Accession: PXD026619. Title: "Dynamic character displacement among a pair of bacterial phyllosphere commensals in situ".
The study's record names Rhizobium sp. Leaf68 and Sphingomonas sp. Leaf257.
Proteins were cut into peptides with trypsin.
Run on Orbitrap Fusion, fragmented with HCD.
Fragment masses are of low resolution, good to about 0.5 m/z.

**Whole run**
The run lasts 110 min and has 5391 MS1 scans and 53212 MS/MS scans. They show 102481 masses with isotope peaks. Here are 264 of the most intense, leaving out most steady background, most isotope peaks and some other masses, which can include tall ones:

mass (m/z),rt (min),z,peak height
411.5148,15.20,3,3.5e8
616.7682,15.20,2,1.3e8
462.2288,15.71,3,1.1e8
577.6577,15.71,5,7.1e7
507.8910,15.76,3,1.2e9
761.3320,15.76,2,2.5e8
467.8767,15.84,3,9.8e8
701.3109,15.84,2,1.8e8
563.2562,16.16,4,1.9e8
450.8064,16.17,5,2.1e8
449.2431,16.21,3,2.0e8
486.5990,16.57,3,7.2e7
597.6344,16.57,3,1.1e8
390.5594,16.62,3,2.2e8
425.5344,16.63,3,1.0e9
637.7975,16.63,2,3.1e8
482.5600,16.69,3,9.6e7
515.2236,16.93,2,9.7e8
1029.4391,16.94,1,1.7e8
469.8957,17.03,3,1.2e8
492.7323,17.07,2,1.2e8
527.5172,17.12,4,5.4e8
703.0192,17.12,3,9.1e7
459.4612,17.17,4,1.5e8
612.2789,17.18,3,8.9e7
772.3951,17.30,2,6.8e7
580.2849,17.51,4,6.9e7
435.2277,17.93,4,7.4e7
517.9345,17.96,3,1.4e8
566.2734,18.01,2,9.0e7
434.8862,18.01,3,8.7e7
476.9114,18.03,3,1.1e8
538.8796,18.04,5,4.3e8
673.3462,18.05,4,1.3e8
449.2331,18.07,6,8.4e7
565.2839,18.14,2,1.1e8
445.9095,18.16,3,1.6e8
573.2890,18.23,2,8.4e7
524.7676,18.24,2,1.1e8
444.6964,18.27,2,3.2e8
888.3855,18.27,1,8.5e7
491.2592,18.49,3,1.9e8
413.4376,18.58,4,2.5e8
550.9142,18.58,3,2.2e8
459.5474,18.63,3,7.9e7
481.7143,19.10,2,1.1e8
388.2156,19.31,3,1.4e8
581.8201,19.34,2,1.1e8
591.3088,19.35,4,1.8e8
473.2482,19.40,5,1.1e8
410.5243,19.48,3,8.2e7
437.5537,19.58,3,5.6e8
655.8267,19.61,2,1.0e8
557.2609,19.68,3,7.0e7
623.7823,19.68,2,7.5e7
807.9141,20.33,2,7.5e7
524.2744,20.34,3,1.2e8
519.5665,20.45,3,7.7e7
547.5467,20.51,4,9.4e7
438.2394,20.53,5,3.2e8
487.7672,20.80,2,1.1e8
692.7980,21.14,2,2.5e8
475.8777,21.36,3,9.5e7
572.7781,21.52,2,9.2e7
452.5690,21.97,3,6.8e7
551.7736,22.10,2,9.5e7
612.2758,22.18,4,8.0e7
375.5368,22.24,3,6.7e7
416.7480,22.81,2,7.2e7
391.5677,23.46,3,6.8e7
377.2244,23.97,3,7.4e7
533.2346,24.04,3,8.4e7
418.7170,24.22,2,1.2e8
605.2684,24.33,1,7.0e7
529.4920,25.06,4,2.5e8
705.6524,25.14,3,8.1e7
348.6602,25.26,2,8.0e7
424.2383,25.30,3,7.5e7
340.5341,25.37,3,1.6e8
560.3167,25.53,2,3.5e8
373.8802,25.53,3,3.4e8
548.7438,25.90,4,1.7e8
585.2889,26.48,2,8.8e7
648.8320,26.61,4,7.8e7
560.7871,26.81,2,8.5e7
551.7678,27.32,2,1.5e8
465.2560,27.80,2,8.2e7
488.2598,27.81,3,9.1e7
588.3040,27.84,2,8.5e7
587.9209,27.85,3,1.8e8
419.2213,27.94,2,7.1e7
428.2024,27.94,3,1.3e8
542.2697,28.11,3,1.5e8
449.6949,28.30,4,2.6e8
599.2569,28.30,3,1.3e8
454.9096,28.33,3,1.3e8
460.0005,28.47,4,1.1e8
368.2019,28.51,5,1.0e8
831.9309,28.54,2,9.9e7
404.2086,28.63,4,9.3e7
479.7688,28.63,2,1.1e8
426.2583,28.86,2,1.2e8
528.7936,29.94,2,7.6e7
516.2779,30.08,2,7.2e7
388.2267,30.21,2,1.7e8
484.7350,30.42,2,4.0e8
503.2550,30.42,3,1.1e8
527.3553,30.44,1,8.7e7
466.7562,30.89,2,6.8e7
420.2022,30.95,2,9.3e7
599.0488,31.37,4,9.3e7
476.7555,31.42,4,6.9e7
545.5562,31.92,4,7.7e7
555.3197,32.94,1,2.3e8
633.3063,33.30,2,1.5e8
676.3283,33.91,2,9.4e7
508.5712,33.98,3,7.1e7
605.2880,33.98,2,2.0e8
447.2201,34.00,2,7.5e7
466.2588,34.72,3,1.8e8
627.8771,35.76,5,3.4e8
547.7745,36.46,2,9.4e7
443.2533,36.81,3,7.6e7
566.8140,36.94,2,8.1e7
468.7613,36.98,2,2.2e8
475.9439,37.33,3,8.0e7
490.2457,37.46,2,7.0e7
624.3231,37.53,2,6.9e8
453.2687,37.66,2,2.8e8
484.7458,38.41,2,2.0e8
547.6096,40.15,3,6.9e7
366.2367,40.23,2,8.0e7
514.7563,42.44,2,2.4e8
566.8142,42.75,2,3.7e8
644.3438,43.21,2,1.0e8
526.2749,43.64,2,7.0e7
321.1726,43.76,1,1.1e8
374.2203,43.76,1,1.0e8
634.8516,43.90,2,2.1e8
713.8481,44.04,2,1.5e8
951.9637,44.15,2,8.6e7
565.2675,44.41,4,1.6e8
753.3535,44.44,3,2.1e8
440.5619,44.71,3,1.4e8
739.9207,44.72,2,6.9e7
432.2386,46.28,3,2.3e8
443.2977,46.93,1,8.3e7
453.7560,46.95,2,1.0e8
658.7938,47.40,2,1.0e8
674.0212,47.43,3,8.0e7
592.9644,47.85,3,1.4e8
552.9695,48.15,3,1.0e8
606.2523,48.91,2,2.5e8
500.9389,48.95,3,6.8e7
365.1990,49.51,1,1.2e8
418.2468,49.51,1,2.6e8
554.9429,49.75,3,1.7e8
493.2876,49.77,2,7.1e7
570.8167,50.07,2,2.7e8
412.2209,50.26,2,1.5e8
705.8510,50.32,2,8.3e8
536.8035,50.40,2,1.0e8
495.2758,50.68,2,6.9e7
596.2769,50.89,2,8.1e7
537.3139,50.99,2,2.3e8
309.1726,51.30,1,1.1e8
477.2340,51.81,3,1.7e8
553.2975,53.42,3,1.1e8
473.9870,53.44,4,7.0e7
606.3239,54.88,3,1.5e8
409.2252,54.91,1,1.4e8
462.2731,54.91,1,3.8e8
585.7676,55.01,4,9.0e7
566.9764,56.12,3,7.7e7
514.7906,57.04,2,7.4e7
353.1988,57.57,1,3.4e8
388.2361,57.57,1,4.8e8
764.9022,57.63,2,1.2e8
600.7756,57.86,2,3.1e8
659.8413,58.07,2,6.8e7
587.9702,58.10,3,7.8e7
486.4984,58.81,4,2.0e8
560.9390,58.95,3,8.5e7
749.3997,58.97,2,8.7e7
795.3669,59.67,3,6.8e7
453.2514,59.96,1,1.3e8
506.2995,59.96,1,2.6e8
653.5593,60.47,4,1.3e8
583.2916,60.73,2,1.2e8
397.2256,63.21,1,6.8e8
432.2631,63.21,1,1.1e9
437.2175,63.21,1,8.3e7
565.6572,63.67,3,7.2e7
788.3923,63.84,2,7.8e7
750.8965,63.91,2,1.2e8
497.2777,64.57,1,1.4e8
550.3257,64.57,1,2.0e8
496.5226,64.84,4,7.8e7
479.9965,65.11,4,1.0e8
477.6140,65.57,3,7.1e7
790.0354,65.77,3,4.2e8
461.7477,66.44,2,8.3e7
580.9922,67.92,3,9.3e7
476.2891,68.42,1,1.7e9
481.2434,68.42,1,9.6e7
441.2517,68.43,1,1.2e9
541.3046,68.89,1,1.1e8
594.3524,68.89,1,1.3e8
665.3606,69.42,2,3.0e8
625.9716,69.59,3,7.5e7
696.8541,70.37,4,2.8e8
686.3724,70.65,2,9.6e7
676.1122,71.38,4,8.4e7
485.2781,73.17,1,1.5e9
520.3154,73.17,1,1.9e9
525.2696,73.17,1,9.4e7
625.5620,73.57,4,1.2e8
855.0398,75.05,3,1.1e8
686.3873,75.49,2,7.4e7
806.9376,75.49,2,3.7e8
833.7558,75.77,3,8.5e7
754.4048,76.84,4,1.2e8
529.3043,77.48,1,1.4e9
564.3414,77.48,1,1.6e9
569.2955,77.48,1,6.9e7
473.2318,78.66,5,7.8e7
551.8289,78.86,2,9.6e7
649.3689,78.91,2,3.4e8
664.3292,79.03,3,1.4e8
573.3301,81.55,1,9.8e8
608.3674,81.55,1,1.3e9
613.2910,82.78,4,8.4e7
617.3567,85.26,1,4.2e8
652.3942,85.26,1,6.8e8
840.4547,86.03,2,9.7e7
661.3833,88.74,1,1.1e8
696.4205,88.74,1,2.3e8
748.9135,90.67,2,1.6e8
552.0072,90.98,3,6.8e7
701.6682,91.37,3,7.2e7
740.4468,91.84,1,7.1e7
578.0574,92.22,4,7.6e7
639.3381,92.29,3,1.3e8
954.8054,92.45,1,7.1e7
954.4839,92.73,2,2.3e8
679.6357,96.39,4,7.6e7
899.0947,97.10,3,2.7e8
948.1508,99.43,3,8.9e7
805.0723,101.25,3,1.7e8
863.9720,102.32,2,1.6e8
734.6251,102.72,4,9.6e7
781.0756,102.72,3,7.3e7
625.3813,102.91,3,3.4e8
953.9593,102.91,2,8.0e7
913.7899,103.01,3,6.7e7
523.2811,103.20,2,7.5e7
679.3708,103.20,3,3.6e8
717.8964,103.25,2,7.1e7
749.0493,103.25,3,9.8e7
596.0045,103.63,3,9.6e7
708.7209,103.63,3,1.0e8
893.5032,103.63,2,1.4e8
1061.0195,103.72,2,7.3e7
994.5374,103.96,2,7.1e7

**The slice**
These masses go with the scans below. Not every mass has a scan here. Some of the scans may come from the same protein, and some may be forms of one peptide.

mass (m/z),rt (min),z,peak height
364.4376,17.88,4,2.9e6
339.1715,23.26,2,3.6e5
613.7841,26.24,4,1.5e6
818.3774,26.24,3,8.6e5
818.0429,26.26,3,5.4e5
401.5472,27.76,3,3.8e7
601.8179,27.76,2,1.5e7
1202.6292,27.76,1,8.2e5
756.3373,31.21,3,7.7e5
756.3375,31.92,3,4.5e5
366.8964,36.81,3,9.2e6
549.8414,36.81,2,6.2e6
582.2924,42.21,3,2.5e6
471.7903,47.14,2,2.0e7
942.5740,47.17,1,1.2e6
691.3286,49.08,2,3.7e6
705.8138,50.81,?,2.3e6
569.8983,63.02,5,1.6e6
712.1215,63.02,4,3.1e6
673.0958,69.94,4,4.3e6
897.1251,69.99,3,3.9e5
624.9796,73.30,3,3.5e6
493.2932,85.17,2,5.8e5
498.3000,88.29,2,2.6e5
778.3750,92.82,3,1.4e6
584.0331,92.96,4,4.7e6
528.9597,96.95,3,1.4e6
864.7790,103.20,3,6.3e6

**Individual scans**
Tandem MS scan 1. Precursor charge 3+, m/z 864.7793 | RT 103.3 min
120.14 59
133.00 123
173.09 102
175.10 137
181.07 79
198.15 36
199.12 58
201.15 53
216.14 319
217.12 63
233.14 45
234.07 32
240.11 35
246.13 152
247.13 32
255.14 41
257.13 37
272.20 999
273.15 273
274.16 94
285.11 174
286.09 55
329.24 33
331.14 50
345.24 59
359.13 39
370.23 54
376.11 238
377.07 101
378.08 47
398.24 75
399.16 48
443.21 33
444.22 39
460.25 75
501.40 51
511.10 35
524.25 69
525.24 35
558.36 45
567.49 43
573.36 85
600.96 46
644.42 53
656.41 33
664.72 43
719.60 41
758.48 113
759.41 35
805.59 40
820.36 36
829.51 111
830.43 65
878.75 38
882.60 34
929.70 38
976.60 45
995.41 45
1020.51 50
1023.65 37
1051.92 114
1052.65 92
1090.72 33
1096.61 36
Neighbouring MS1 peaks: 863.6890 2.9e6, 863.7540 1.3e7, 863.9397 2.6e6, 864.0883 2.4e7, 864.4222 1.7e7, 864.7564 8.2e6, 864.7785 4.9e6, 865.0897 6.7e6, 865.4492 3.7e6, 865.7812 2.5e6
Match: unknown

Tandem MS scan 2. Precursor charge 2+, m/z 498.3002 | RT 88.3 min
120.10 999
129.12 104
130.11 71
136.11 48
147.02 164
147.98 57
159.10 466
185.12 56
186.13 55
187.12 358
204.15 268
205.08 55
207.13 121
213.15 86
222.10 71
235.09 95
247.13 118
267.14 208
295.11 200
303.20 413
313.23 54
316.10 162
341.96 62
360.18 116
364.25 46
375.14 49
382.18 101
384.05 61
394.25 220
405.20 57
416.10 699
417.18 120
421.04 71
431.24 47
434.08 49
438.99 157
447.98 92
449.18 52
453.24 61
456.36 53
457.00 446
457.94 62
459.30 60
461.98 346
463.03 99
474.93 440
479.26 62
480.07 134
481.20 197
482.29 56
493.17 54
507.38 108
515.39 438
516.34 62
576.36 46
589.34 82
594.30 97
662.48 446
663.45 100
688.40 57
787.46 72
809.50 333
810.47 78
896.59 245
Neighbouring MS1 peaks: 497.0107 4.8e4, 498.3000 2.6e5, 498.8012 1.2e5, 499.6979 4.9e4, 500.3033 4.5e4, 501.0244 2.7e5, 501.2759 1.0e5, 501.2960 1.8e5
Match: unassigned

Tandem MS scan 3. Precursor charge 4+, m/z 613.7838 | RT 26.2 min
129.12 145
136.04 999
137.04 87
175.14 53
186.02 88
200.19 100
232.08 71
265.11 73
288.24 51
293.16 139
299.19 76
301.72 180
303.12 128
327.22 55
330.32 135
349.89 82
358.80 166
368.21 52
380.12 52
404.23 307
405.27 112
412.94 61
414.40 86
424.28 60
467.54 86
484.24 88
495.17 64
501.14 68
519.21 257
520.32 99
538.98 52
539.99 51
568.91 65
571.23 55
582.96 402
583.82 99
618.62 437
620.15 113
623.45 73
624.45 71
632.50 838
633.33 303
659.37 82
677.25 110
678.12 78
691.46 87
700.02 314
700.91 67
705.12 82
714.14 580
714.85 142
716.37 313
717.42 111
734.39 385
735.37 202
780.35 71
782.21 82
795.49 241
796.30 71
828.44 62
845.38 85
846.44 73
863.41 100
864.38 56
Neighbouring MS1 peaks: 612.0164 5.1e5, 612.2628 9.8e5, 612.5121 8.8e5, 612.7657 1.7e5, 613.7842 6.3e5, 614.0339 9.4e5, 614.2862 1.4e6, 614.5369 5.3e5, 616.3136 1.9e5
Match: GKAQVGEDAHGNVYYEGGTDTAGR - near certain
Source protein: NADH:ubiquinone oxidoreductase subunit NDUFA12 (N4G62_11695, A0ABU5LRX1, Sphingomonas sanguinis)
Peak identities:
y1 +R 175.14
y2 +G 232.08
y3 +A 303.12
y4 +T 404.23
y5 +D 519.21
y6 +T 620.15
y7 +G 677.25
y8 +G 734.39
y9 +E 863.41
b2 +GK 186.02
b3^2 +A 129.12
b5 +QV 484.24
b12^2 582.96
b13^2 +V 632.50
b14^2 +Y 714.14
b15^2 +Y 795.49
y5-H2O 501.14
y7-H2O 659.37
y9-H2O 845.38
Imm-Y 136.04
y4 iso1 405.27
y5 iso1 520.32
y8 iso1 735.37
y9 iso1 864.38

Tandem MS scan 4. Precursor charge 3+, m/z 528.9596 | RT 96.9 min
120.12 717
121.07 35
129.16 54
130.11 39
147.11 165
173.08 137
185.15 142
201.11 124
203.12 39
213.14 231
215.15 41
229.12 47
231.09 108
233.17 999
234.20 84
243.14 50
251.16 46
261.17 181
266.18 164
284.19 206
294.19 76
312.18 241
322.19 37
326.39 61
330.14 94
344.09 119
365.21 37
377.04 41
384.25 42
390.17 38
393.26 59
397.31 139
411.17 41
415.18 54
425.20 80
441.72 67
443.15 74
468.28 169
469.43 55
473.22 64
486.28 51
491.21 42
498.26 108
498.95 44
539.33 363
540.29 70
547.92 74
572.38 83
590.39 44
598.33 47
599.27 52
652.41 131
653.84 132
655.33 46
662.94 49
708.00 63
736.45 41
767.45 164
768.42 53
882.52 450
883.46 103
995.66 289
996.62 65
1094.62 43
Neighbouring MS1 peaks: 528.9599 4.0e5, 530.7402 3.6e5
Match: none found

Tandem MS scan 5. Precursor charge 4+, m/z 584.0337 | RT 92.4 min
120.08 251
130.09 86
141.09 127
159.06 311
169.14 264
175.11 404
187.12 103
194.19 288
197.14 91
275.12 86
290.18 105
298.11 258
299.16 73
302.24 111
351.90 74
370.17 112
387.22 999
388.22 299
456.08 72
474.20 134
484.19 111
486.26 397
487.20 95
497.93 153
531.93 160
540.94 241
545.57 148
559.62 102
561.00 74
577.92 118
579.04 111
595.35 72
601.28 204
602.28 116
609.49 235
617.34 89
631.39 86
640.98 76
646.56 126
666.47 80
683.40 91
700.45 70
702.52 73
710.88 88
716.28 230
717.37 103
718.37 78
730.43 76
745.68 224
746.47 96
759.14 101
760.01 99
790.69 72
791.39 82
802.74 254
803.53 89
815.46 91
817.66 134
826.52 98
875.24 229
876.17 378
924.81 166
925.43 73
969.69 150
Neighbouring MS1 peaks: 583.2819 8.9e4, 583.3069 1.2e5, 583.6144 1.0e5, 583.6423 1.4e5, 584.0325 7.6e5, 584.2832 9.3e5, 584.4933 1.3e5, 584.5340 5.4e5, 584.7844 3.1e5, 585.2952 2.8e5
Match: VPAEWFSWLHHQVDDVPDR - near certain
Source protein: NADH:ubiquinone oxidoreductase subunit NDUFA12 (N4G62_11695, A0ABU5LRX1, Sphingomonas sanguinis)
Peak identities:
y1 +R 175.11
y2 +D 290.18
y3 +P 387.22
y3^2 194.19
y4 +V 486.26
y5 +D 601.28
y6 +D 716.28
y7 +V 815.46
y9^2 +HQ 540.94
y10^2 +H 609.49
y12^2 +WL 759.14
y14^2 +FS 876.17
y15^3 +W 646.56
y18^3 +PAE 745.68
b2 +VP 197.14
b6 730.43
y3-NH3 370.17
y8-H2O 925.43
a2 169.14
Imm-F 120.08
Imm-W 159.06
y3 iso1 388.22
y4 iso1 487.20
y6 iso1 717.37

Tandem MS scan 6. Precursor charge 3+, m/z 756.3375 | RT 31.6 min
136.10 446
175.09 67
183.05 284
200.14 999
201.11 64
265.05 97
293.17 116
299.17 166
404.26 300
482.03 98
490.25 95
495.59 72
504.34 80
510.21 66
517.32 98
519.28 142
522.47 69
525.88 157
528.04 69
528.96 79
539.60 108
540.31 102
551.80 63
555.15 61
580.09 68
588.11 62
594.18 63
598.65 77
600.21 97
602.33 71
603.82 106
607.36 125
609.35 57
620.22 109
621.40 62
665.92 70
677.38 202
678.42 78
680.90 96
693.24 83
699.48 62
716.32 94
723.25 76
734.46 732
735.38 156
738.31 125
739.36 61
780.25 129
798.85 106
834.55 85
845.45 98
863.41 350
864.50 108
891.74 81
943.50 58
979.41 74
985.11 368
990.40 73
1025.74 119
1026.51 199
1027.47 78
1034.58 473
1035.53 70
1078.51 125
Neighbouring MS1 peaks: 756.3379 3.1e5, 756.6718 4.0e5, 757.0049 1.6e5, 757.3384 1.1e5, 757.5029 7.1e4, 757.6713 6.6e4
Compared with scan 3, this peptide measures about 185.12 Da lighter. Recurring here: that scan's y1, y4, y5, y6, y7, y8 and y9. Shifted by that mass, divided by the ion's charge: that scan's b5 to 299.17 (b3 here), b12^2 to 490.25 (b10^2 here), b13^2 to 539.60 (b11^2 here).
Match: AQVGEDAHGNVYYEGGTDTAGR - near certain
Source protein: NADH:ubiquinone oxidoreductase subunit NDUFA12 (N4G62_11695, A0ABU5LRX1, Sphingomonas sanguinis)
Peak identities:
y1 +R 175.09
y4 +TAG 404.26
y5 +D 519.28
y6 +T 620.22
y7 +G 677.38
y8 +G 734.46
y9 +E 863.41
y10 +Y 1026.51
y15^2 798.85
y16^2 +A 834.55
y17^2 +D 891.74
y19^2 +GE 985.11
y20^2 +V 1034.58
b2 +AQ 200.14
b3 +V 299.17
b6 +GED 600.21
b10 979.41
b10^2 490.25
b11 +V 1078.51
b11^2 539.60
y6-H2O 602.33
y8-H2O 716.32
y9-H2O 845.45
b2-NH3 183.05
Imm-Y 136.10
y7 iso1 678.42
y8 iso1 735.38
y9 iso1 864.50
y10 iso1 1027.47

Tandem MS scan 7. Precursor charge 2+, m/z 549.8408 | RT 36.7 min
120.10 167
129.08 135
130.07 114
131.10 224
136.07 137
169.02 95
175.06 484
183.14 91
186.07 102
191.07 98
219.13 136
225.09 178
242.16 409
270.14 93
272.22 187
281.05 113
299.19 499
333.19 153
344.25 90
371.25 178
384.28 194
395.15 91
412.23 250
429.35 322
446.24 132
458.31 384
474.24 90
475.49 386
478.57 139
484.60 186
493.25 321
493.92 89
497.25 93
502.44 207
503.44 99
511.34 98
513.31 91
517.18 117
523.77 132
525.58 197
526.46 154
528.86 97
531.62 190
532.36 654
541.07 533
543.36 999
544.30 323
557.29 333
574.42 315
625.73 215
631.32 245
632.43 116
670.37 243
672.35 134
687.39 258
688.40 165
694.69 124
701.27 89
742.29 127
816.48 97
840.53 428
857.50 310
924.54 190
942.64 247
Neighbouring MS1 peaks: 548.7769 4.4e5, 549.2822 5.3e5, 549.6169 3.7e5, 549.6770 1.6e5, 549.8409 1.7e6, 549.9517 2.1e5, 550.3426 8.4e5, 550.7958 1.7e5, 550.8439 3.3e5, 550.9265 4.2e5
Match: LQGLIVGSRR - very likely
Source protein: NAD(P)-dependent alcohol dehydrogenase (N4G62_01440, A0ABU5LL96, Sphingomonas sanguinis)
Peak identities:
y1 +R 175.06
y4 +GSR 475.49
y5 +V 574.42
y6 +I 687.39
y6^2 344.25
y8 +GL 857.50
y8^2 429.35
y9^2 +Q 493.25
b2 +LQ 242.16
b3 +G 299.19
b4 +L 412.23
b9 924.54
y6-NH3 670.37
b2-NH3 225.09
b3-H2O 281.05
b4-NH3 395.15
a4 384.28
parent-H2O^2 541.07

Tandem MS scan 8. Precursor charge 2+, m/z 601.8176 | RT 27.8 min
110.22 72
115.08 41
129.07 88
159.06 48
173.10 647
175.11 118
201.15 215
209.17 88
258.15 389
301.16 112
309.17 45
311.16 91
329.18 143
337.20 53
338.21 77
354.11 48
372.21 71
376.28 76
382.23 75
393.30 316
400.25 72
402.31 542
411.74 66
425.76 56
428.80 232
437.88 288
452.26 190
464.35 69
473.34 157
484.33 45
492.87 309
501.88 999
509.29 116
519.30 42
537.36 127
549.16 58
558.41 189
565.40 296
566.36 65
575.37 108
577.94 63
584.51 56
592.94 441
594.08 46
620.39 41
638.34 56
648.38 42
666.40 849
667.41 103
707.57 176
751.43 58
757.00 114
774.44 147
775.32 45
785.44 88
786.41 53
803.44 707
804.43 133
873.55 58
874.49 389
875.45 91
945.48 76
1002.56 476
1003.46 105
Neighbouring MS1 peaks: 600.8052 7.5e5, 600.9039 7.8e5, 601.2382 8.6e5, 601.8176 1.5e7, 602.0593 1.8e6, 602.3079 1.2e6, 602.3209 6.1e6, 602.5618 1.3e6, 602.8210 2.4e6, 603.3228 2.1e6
Match: SLGAAHTINYR - near certain
Source protein: NAD(P)-dependent alcohol dehydrogenase (N4G62_01440, A0ABU5LL96, Sphingomonas sanguinis)
Peak identities:
y1 +R 175.11
y2 +Y 338.21
y3 +N 452.26
y4 +I 565.40
y5 +T 666.40
y6 +H 803.44
y6^2 402.31
y7 +A 874.49
y7^2 437.88
y8 +A 945.48
y8^2 473.34
y9 +G 1002.56
y9^2 501.88
y10^2 +L 558.41
b2 +SL 201.15
b3 +G 258.15
b4 +A 329.18
b5 +A 400.25
b6 +H 537.36
b7 +T 638.34
b8 +I 751.43
y5-H2O 648.38
y6-H2O 785.44
y7-H2O^2 428.80
b4-H2O 311.16
b5-H2O 382.23
b6-H2O 519.30
b7-H2O 620.39
a2 173.10
a4 301.16
a5 372.21
a6 509.29
parent-H2O^2 592.94
Imm-H 110.22
y4 iso1 566.36
y5 iso1 667.41
y6 iso1 804.43
y7 iso1 875.45
y9 iso1 1003.46

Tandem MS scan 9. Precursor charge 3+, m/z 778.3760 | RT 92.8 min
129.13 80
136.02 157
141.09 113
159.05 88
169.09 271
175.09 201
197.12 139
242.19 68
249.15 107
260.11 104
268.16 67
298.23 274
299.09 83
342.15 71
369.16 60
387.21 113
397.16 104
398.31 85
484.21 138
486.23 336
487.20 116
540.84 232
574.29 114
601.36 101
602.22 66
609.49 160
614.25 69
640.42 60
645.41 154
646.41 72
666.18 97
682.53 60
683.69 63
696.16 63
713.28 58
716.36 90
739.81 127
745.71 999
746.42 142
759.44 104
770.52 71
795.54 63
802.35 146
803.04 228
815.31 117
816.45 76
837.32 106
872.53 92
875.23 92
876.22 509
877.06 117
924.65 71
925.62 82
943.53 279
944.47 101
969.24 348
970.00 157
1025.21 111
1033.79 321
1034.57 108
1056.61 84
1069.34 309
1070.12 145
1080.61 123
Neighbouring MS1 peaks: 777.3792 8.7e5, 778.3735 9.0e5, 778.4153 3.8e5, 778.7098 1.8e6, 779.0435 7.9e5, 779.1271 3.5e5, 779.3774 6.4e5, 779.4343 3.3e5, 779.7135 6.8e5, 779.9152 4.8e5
Same neutral mass as scan 5, in a different charge state and at about the same time. Recurring here: that scan's y4, y5, y6, y7, y9^2, y10^2, y14^2 and y18^3.
Match: VPAEWFSWLHHQVDDVPDR - near certain
Source protein: NADH:ubiquinone oxidoreductase subunit NDUFA12 (N4G62_11695, A0ABU5LRX1, Sphingomonas sanguinis)
Peak identities:
y1 +R 175.09
y3 +PD 387.21
y4 +V 486.23
y5 +D 601.36
y6 +D 716.36
y7 +V 815.31
y8 +Q 943.53
y9^2 +H 540.84
y10^2 +H 609.49
y13^2 +SWL 802.35
y14^2 +F 876.22
y15^2 +W 969.24
y16^2 +E 1033.79
y17^2 +A 1069.34
y18^3 +P 745.71
b2 +VP 197.12
b3 +A 268.16
b4 +E 397.16
b11^2 696.16
b15^2 924.65
a2 169.09
Imm-W 159.05
y4 iso1 487.20
y7 iso1 816.45
y8 iso1 944.47

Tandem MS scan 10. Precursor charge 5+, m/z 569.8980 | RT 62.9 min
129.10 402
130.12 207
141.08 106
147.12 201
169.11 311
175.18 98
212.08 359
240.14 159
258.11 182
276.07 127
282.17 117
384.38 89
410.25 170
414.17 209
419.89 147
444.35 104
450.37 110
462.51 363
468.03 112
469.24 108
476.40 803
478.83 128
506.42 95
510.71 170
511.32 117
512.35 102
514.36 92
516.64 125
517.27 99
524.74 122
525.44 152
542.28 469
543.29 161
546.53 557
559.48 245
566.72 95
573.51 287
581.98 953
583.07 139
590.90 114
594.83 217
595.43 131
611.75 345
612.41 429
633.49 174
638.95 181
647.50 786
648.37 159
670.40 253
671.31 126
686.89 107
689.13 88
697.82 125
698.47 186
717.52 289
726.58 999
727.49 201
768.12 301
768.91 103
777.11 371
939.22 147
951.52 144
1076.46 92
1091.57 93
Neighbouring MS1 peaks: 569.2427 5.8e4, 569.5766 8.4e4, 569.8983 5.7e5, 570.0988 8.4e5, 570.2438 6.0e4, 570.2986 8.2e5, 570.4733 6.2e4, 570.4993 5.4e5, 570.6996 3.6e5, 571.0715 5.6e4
Match: RAWQKPAIPNMTGTAMAYRPSGALEK - near certain
Source protein: NADH:ubiquinone oxidoreductase subunit NDUFA12 (N4G62_11695, A0ABU5LRX1, Sphingomonas sanguinis)
Peak identities:
y1 +K 147.12
y2 +E 276.07
y5 +GAL 517.27
y10 1091.57
y10^2 546.53
y11^2 +M 611.75
b3 +RAW 414.17
b4 +Q 542.28
b5 +K 670.40
b6^2 +P 384.38
b7^2 +A 419.89
b8 +I 951.52
b8^2 476.40
b9^2 +P 524.74
b10^2 +N 581.98
y2-H2O 258.11
a1 or y1-H2O 129.10
b11^2 or y12^2 647.50
y13^2 or b12^2 697.82
b13-H2O^2 or y14-H2O^2 717.52
y14^2 or b13^2 726.58
b14-H2O^2 or y15-H2O^2 768.12
y15^2 or b14^2 777.11
b4 iso1 543.29
b5 iso1 671.31

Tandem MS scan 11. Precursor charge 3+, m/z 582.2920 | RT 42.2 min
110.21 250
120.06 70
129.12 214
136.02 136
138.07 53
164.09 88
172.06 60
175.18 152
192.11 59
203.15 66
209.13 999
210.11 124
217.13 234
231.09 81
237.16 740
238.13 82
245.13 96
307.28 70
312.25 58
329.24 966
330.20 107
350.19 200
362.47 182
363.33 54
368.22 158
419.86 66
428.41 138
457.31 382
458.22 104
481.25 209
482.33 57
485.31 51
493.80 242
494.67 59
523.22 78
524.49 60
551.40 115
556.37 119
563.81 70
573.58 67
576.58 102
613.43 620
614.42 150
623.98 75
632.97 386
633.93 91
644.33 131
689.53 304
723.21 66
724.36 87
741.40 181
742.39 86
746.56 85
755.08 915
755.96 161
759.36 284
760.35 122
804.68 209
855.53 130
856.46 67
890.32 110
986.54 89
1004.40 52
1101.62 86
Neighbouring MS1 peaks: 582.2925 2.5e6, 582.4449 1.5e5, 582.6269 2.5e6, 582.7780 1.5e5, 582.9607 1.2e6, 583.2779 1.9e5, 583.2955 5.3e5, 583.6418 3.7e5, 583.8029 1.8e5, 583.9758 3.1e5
Match: HVMLYDMNQGVKPGR - near certain
Source protein: Copper chaperone PCu(A)C (N4G62_15385, A0ABU5LU04, Sphingomonas sanguinis)
Peak identities:
y1 +R 175.18
y3 +PG 329.24
y4 +K 457.31
y5 +V 556.37
y6 +G 613.43
y6^2 307.28
y8 +NQ 855.53
y8^2 428.41
y9 +M 986.54
y10 +D 1101.62
y10^2 551.40
y11^2 +Y 632.97
y12^2 +L 689.53
y13^2 +M 755.08
y14^2 +V 804.68
b2 +HV 237.16
b3 +M 368.22
b4 +L 481.25
b5 +Y 644.33
b6 +D 759.36
b7 +M 890.32
b8 +N 1004.40
y3-NH3 312.25
y11-H2O^2 623.98
b3-H2O 350.19
a2 209.13
y9^2 or b8-H2O^2 493.80
y7 or b6-H2O 741.40
parent-H2O^3 576.58
Imm-Y 136.02
y4 iso1 458.22
b4 iso1 482.33
y6 iso1 614.42
b6 iso1 760.35
y8 iso1 856.46

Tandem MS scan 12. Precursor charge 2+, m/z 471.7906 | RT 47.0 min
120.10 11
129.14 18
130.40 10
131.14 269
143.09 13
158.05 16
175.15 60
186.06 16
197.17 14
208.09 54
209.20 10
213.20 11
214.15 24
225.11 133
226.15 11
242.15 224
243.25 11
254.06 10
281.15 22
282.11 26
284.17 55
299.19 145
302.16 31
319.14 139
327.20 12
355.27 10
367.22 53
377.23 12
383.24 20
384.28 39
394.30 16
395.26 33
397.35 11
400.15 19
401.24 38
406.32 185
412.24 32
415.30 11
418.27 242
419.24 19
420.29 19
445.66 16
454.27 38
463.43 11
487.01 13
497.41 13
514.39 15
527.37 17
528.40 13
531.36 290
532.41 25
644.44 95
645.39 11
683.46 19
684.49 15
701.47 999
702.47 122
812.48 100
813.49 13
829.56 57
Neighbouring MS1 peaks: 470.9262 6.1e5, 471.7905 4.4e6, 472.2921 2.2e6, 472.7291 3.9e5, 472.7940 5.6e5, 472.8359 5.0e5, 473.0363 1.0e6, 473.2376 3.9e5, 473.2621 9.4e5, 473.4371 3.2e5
Against scan 7, the neutral mass is about 156.10 Da lighter. Shared peaks include that scan's b2, b3, b4 and y1. Moved by the same mass: that scan's y4 to 319.14 (y3 here), y5 to 418.27 (y4 here), y6 to 531.36 (y5 here), y8 to 701.47 (y7 here).
Match: LQGLIVGSR - near certain
Source protein: NAD(P)-dependent alcohol dehydrogenase (N4G62_01440, A0ABU5LL96, Sphingomonas sanguinis)
Peak identities:
y1 +R 175.15
y3 +GS 319.14
y4 +V 418.27
y5 +I 531.36
y6 +L 644.44
y7 +G 701.47
y8 +Q 829.56
b2 +LQ 242.15
b3 +G 299.19
b4 +L 412.24
y3-NH3 302.16
y4-NH3 401.24
y8-NH3 812.48
y8-H2O^2 406.32
b2-NH3 225.11
b3-H2O 281.15
b3-NH3 282.11
b4-NH3 395.26
a2 214.15
a4 384.28
y4 iso1 419.24
y5 iso1 532.41
y6 iso1 645.39
y7 iso1 702.47
y8-NH3 iso1 813.49

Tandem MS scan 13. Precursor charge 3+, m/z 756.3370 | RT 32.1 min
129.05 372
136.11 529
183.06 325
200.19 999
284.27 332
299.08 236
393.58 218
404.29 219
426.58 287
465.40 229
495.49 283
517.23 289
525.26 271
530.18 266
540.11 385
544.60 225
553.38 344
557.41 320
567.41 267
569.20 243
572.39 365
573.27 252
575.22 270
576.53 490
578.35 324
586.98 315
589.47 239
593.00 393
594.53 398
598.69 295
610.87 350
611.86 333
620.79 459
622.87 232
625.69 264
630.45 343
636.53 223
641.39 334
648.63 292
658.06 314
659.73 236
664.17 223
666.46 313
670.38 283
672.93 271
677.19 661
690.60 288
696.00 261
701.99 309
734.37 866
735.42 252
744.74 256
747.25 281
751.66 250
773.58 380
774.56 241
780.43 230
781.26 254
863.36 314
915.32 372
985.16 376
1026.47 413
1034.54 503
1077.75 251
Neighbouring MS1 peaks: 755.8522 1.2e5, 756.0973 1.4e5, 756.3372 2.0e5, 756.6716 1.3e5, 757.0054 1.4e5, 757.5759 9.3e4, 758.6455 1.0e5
The same precursor as scan 6 and at about the same time. The peaks in common include scan 6's b3, y4, y7, y8, y9, y10, y19^2 and y20^2.
Match: AQVGEDAHGNVYYEGGTDTAGR - very likely
Source protein: NADH:ubiquinone oxidoreductase subunit NDUFA12 (N4G62_11695, A0ABU5LRX1, Sphingomonas sanguinis)
Peak identities:
y4 404.29
y7 +GTD 677.19
y8 +G 734.37
y9 +E 863.36
y10 +Y 1026.47
y13^2 +NVY 701.99
y19^2 985.16
y20^2 +V 1034.54
b2 +AQ 200.19
b3 +V 299.08
b11^2 540.11
a8 780.43
Imm-Y 136.11
y8 iso1 735.42

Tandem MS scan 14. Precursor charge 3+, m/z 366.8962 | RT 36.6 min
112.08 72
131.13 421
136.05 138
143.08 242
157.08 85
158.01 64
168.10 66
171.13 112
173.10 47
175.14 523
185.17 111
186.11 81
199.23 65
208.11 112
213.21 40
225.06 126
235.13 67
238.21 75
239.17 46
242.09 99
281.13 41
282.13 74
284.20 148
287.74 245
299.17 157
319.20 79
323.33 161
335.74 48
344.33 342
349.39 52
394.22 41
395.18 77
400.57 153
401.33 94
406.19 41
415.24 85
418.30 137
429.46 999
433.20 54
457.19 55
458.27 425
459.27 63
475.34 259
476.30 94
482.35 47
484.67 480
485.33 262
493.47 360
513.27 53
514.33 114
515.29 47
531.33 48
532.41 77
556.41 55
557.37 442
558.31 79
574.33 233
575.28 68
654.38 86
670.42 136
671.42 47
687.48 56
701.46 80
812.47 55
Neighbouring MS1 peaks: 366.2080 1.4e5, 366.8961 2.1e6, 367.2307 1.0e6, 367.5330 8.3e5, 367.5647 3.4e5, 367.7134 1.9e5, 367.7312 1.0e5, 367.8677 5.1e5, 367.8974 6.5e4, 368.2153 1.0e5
Same neutral mass as scan 7, at another charge and at about the same time. The peaks in common include scan 7's b3, y1, y4, y5, y6, y6^2, y8^2 and y9^2.
Match: LQGLIVGSRR - near certain
Source protein: NAD(P)-dependent alcohol dehydrogenase (N4G62_01440, A0ABU5LL96, Sphingomonas sanguinis)
Peak identities:
y1 +R 175.14
y3 +SR 418.30
y4 +G 475.34
y4^2 238.21
y5 +V 574.33
y5^2 287.74
y6 +I 687.48
y6^2 344.33
y8^2 +GL 429.46
y9^2 +Q 493.47
b2 +LQ 242.09
b3 +G 299.17
y1-H2O 157.08
y4-NH3 458.27
y5-NH3 557.37
y6-NH3 670.42
b2-NH3 225.06
b3-H2O 281.13
b3-NH3 282.13
b4-H2O 394.22
y4-NH3 iso1 459.27
y4 iso1 476.30
y5-NH3 iso1 558.31
y5 iso1 575.28
y6-NH3 iso1 671.42

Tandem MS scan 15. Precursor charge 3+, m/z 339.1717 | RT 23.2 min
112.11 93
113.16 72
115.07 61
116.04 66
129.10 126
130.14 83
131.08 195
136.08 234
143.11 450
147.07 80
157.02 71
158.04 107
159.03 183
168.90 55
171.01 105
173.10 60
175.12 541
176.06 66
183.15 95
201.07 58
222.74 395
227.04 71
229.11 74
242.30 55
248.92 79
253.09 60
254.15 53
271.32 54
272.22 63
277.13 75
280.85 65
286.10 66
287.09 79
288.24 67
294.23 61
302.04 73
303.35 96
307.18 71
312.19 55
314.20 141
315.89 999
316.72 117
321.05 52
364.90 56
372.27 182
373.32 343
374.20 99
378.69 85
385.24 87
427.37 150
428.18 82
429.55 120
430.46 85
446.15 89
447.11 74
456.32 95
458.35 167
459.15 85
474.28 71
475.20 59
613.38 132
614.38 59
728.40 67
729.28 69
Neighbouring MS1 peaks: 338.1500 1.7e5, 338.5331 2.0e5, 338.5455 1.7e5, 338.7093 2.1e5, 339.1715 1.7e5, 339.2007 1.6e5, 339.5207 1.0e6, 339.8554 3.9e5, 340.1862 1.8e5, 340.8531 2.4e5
Match: VIGDAQPC[Carbamidomethyl]R - long shot; else PLTADDDIR - long shot
More than one sequence is compatible with the scan.
Source protein: Uncharacterized protein (HB770_26635, A0A7G6RMR9, Rhizobium leguminosarum), if the peptide is right
Peak identities for the leading candidate:
y1 +R 175.12
y4^2 +QPC[Carbamidomethyl] 280.85
y5^2 +A 315.89
y6^2 +D 373.32
b4 385.24
b5 +A 456.32
y1-NH3 158.04
a3 242.30

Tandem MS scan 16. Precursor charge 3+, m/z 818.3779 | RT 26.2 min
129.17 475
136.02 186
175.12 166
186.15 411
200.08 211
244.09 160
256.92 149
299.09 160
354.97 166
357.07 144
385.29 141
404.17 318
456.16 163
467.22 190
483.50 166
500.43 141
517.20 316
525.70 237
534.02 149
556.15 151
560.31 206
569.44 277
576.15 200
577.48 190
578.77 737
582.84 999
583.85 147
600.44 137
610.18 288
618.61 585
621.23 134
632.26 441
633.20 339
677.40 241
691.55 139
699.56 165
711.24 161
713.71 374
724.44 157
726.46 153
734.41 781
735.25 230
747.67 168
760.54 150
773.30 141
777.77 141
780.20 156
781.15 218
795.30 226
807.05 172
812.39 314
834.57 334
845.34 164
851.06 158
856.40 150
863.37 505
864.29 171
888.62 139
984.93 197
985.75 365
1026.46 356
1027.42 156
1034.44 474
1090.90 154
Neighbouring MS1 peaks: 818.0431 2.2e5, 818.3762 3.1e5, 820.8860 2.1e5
Match: GKAQVGEDAHGNVYYEGGTDTAGR as its M+1 isotope - near certain
Source protein: NADH:ubiquinone oxidoreductase subunit NDUFA12 (N4G62_11695, A0ABU5LRX1, Sphingomonas sanguinis)
Peak identities:
y1 +R 175.12
y4 +TAG 404.17
y7 +GTD 677.40
y8 +G 734.41
y9 +E 863.37
y10 +Y 1026.46
y16^2 834.57
y19^2 +GED 984.93
y20^2 +V 1034.44
b2 +GK 186.15
b3^2 +A 129.17
b4 +Q 385.29
b9 856.40
b11^2 +HG 525.70
b12^2 +N 582.84
b13^2 +V 632.26
b14^2 +Y 713.71
b15^2 +Y 795.30
b17^2 +EG 888.62
b16-H2O^2 851.06
parent-H2O^3 812.39
Imm-Y 136.02
y8 iso1 735.25
y9 iso1 864.29
y10 iso1 1027.42

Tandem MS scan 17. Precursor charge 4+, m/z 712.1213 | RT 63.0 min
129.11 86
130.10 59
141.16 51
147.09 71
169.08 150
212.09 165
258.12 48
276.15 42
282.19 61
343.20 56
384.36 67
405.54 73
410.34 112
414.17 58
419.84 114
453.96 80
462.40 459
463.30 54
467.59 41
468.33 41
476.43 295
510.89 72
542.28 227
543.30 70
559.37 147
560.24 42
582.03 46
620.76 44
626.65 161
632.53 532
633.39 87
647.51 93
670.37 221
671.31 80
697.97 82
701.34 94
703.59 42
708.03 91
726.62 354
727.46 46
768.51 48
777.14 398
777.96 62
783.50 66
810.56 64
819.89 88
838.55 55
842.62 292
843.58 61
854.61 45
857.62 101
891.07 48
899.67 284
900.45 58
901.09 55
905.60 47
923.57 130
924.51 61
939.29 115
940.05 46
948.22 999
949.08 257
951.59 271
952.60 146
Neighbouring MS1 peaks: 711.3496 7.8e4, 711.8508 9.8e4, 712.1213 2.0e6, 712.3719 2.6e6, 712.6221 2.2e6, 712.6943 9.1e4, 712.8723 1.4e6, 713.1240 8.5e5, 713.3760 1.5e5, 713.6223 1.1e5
The same neutral mass as scan 10, at another charge and at about the same time. Shared peaks include scan 10's b4, b5, b6^2, b7^2, b8, b8^2, y1 and y2.
Match: RAWQKPAIPNMTGTAMAYRPSGALEK - near certain
Source protein: NADH:ubiquinone oxidoreductase subunit NDUFA12 (N4G62_11695, A0ABU5LRX1, Sphingomonas sanguinis)
Peak identities:
y1 +K 147.09
y2 +E 276.15
y7 701.34
y9^2 +YR 510.89
y16^2 842.62
y17^2 +N 899.67
y18^2 +P 948.22
y18^3 632.53
b3 +RAW 414.17
b4 +Q 542.28
b5 +K 670.37
b6^2 +P 384.36
b7 +A 838.55
b7^2 419.84
b8 +I 951.59
b8^2 476.43
b23^3 819.89
y2-H2O 258.12
a8 923.57
a1 or y1-H2O 129.11
b11^2 or y12^2 647.51
y13^2 or b12^2 697.97
y14^2 or b13^2 726.62
y15^2 or b14^2 777.14
y8 or b24^3 857.62
b4 iso1 543.30
b5 iso1 671.31
b8 iso1 952.60

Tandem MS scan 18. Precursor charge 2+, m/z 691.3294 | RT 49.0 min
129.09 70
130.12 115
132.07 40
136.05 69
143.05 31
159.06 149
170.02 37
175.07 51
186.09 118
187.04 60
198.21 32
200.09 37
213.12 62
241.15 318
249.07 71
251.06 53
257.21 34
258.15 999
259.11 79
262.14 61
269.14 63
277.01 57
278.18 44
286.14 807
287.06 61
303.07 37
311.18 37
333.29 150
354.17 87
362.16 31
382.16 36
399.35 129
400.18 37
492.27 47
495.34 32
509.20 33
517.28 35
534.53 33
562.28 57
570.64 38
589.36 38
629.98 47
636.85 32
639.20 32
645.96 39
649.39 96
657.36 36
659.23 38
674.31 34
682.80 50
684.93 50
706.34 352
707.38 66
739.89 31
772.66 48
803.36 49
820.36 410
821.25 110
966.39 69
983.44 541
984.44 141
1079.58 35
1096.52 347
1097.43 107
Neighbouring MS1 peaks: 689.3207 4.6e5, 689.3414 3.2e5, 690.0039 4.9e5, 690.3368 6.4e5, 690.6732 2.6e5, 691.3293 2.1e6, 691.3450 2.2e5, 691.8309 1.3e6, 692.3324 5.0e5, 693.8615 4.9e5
Match: WVIYNGSNDASR - near certain
Source protein: NADH:ubiquinone oxidoreductase subunit NDUFA12 (N4G62_11695, A0ABU5LRX1, Sphingomonas sanguinis)
Peak identities:
y1 +R 175.07
y2 +S 262.14
y3 +A 333.29
y6 +SND 649.39
y7 +G 706.34
y8 +N 820.36
y9 +Y 983.44
y9^2 492.27
y10 +I 1096.52
b2 +WV 286.14
b3 +I 399.35
y9-NH3 966.39
y10-NH3 1079.58
a2 258.15
Imm-Y 136.05
b3 iso1 400.18
y7 iso1 707.38
y8 iso1 821.25
y9 iso1 984.44
y10 iso1 1097.43

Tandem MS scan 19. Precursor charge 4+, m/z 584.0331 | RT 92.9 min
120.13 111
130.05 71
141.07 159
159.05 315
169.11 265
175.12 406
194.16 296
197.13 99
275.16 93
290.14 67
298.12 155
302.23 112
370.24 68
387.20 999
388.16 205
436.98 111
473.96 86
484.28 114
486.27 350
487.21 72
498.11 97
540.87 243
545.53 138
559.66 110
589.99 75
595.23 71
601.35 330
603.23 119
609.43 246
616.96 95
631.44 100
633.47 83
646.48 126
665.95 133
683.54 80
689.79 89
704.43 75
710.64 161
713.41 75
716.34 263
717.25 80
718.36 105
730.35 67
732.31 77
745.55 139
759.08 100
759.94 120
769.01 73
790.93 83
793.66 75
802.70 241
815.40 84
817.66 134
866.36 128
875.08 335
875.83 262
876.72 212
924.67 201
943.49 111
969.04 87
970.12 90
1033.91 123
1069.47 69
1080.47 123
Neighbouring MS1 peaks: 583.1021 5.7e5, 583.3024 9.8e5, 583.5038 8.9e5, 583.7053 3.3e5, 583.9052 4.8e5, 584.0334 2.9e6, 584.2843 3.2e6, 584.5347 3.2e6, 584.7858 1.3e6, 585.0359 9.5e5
The same precursor as scan 5 and at about the same time. The peaks in common include that scan's y5, y6, y7, y9^2, y10^2, y12^2, y15^3 and y18^3.
Match: VPAEWFSWLHHQVDDVPDR - near certain
Source protein: NADH:ubiquinone oxidoreductase subunit NDUFA12 (N4G62_11695, A0ABU5LRX1, Sphingomonas sanguinis)
Peak identities:
y1 +R 175.12
y2 +D 290.14
y3 +P 387.20
y3^2 194.16
y4 +V 486.27
y5 +D 601.35
y6 +D 716.34
y7 +V 815.40
y8 +Q 943.49
y9 +H 1080.47
y9^2 540.87
y10^2 +H 609.43
y11^2 +L 665.95
y12^2 +W 759.08
y13^2 +S 802.70
y15^2 +WF 969.04
y15^3 646.48
y17^2 +AE 1069.47
y18^3 +P 745.55
b2 +VP 197.13
b6 730.35
b12^2 759.94
b15^2 +VDD 924.67
b15^3 616.96
y3-NH3 370.24
a2 169.11
Imm-F 120.13
Imm-W 159.05
y3 iso1 388.16
y4 iso1 487.21
y6 iso1 717.25

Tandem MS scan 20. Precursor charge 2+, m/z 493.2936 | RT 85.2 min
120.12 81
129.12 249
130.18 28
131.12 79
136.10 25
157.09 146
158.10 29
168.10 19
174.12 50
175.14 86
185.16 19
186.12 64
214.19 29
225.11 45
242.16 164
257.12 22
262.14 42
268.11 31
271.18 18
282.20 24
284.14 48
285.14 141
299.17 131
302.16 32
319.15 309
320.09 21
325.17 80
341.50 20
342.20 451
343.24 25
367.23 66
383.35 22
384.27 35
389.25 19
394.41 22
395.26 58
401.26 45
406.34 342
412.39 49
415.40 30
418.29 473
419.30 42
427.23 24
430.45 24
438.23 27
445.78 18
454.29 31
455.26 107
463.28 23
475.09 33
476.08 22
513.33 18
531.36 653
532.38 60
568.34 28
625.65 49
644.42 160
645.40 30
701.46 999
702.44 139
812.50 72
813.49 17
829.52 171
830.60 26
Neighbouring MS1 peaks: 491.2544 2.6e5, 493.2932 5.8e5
Relative to scan 12, this peptide measures about 43.01 Da heavier. Recurring here: scan 12's y1, y3, y4, y5, y6, y7 and y8. Shifted by that mass: that scan's b2 to 285.14, b3 to 342.20, b4 to 455.26.
Match: [Carbamyl]-LQGLIVGSR - very likely
Source protein: NAD(P)-dependent alcohol dehydrogenase (N4G62_01440, A0ABU5LL96, Sphingomonas sanguinis)
Peak identities:
y1 +R 175.14
y2 +S 262.14
y3 +G 319.15
y4 +V 418.29
y5 +I 531.36
y6 +L 644.42
y7 +G 701.46
y8 +Q 829.52
b1 +[Carbamyl]-L 157.09
b2 +Q 285.14
b3 +G 342.20
b4 +L 455.26
b5 +I 568.34
y3-NH3 302.16
y4-NH3 401.26
y5-H2O 513.33
y8-NH3 812.50
b2-NH3 268.11
b3-NH3 325.17
b4-NH3 438.23
a1 129.12
y4 iso1 419.30
y5 iso1 532.38
y6 iso1 645.40
y7 iso1 702.44
y8-NH3 iso1 813.49
y8 iso1 830.60

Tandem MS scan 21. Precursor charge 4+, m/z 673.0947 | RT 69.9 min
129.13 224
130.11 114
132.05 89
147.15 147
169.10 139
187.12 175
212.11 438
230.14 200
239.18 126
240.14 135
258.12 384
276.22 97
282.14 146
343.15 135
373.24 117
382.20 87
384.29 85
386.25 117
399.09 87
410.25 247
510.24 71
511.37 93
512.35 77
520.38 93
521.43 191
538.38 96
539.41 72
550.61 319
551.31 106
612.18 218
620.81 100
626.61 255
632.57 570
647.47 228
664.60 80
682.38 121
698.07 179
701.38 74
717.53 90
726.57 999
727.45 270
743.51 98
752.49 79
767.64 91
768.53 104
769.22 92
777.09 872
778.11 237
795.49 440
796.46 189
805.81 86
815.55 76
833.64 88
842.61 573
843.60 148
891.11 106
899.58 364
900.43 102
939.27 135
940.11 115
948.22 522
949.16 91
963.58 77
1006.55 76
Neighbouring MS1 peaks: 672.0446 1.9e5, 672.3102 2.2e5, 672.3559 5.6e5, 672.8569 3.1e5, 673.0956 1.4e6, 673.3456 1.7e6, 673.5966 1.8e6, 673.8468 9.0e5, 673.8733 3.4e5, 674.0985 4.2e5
Against scan 10, the neutral mass is about 156.10 Da lighter. Shared peaks include that scan's y1 and y2. Moved by the same mass: scan 10's b3 to 258.12 (b2 here), b4 to 386.25 (b3 here), b8 to 795.49 (b7 here).
Match: AWQKPAIPNMTGTAMAYRPSGALEK - near certain
Source protein: NADH:ubiquinone oxidoreductase subunit NDUFA12 (N4G62_11695, A0ABU5LRX1, Sphingomonas sanguinis)
Peak identities:
y1 +K 147.15
y2 +E 276.22
y7 701.38
y12^2 647.47
y13^2 +T 698.07
y14^2 +G 726.57
y15^2 +T 777.09
y16^2 +M 842.61
y17^2 +N 899.58
y18^2 +P 948.22
y18^3 632.57
b2 +AW 258.12
b3 +Q 386.25
b6 +KPA 682.38
b7 +I 795.49
b9 +PN 1006.55
y1-H2O 129.13
b2-H2O 240.14
a2 230.14
b7 iso1 796.46

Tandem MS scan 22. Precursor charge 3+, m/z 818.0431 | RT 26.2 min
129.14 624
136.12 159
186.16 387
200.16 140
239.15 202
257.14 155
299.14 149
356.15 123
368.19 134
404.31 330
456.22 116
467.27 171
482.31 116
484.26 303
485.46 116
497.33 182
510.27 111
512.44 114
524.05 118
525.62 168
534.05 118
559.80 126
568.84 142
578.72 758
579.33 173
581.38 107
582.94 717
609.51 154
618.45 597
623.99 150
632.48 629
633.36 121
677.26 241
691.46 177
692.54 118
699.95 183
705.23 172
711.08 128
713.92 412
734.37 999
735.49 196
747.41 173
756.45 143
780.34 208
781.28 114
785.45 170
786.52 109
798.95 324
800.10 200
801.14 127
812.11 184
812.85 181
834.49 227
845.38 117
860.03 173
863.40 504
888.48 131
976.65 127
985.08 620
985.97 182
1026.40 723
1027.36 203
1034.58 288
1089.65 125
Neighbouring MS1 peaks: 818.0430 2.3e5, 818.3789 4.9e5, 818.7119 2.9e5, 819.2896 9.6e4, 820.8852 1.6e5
Same neutral mass as scan 3, in a different charge state and at about the same time. Shared peaks include scan 3's b5, b12^2, b13^2, b14^2, y4, y7, y8 and y9.
Match: GKAQVGEDAHGNVYYEGGTDTAGR - near certain
Source protein: NADH:ubiquinone oxidoreductase subunit NDUFA12 (N4G62_11695, A0ABU5LRX1, Sphingomonas sanguinis)
Peak identities:
y4 404.31
y7 +GTD 677.26
y8 +G 734.37
y9 +E 863.40
y10 +Y 1026.40
y15^2 798.95
y16^2 +A 834.49
y19^2 +GED 985.08
y20^2 +V 1034.58
b2 +GK 186.16
b3 +A 257.14
b3^2 129.14
b5 +QV 484.26
b8 +GED 785.45
b10^2 +AH 497.33
b12^2 +GN 582.94
b13^2 +V 632.48
b14^2 +Y 713.92
b16^2 +YE 860.03
b17^2 +G 888.48
y9-H2O 845.38
y21-H2O^2 1089.65
b3-H2O 239.15
b5-NH3 467.27
parent-H2O^3 812.11
Imm-Y 136.12
y8 iso1 735.49
b8 iso1 786.52
y10 iso1 1027.36

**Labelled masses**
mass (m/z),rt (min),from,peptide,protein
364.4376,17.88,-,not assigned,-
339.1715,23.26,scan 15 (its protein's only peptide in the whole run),VIGDAQPC[Carbamidomethyl]R (only a guess),"Uncharacterized protein (A0A7G6RMR9), if the peptide is right (rests on one peptide)"
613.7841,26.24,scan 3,GKAQVGEDAHGNVYYEGGTDTAGR,NADH:ubiquinone oxidoreductase subunit NDUFA12 (A0ABU5LRX1)
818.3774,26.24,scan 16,GKAQVGEDAHGNVYYEGGTDTAGR as its M+1 isotope,NADH:ubiquinone oxidoreductase subunit NDUFA12 (A0ABU5LRX1)
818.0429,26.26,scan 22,GKAQVGEDAHGNVYYEGGTDTAGR,NADH:ubiquinone oxidoreductase subunit NDUFA12 (A0ABU5LRX1)
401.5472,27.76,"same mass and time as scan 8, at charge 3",SLGAAHTINYR,NAD(P)-dependent alcohol dehydrogenase (A0ABU5LL96)
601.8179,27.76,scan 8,SLGAAHTINYR,NAD(P)-dependent alcohol dehydrogenase (A0ABU5LL96)
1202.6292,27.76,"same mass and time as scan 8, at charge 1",SLGAAHTINYR,NAD(P)-dependent alcohol dehydrogenase (A0ABU5LL96)
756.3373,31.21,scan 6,AQVGEDAHGNVYYEGGTDTAGR,NADH:ubiquinone oxidoreductase subunit NDUFA12 (A0ABU5LRX1)
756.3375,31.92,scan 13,AQVGEDAHGNVYYEGGTDTAGR,NADH:ubiquinone oxidoreductase subunit NDUFA12 (A0ABU5LRX1)
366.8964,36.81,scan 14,LQGLIVGSRR,NAD(P)-dependent alcohol dehydrogenase (A0ABU5LL96)
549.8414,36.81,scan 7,LQGLIVGSRR,NAD(P)-dependent alcohol dehydrogenase (A0ABU5LL96)
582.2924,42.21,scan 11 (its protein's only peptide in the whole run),HVMLYDMNQGVKPGR,Copper chaperone PCu(A)C (A0ABU5LU04) (rests on one peptide)
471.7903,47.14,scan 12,LQGLIVGSR,NAD(P)-dependent alcohol dehydrogenase (A0ABU5LL96)
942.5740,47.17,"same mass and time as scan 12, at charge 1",LQGLIVGSR,NAD(P)-dependent alcohol dehydrogenase (A0ABU5LL96)
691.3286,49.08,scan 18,WVIYNGSNDASR,NADH:ubiquinone oxidoreductase subunit NDUFA12 (A0ABU5LRX1)
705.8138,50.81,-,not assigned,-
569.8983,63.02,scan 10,RAWQKPAIPNMTGTAMAYRPSGALEK,NADH:ubiquinone oxidoreductase subunit NDUFA12 (A0ABU5LRX1)
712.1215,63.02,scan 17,RAWQKPAIPNMTGTAMAYRPSGALEK,NADH:ubiquinone oxidoreductase subunit NDUFA12 (A0ABU5LRX1)
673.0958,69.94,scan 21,AWQKPAIPNMTGTAMAYRPSGALEK,NADH:ubiquinone oxidoreductase subunit NDUFA12 (A0ABU5LRX1)
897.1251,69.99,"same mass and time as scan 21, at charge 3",AWQKPAIPNMTGTAMAYRPSGALEK,NADH:ubiquinone oxidoreductase subunit NDUFA12 (A0ABU5LRX1)
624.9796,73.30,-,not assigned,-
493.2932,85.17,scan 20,[Carbamyl]-LQGLIVGSR,NAD(P)-dependent alcohol dehydrogenase (A0ABU5LL96)
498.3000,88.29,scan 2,not assigned,-
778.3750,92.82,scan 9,VPAEWFSWLHHQVDDVPDR,NADH:ubiquinone oxidoreductase subunit NDUFA12 (A0ABU5LRX1)
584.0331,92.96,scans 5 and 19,VPAEWFSWLHHQVDDVPDR,NADH:ubiquinone oxidoreductase subunit NDUFA12 (A0ABU5LRX1)
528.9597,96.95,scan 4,not assigned,-
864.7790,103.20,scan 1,not assigned,-

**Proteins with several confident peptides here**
- Scans 3, 5, 6, 9, 10, 13, 16, 17, 18, 19, 21 and 22: 6 peptides of NADH:ubiquinone oxidoreductase subunit NDUFA12 (N4G62_11695, A0ABU5LRX1, Sphingomonas sanguinis). These scans cover residues 24-47, 51-81 and 87-112 of its 130 residues.
- Scans 7, 8, 12, 14 and 20: 3 peptides of NAD(P)-dependent alcohol dehydrogenase (N4G62_01440, A0ABU5LL96, Sphingomonas sanguinis). These scans cover residues 201-211 and 278-287 of its 334 residues.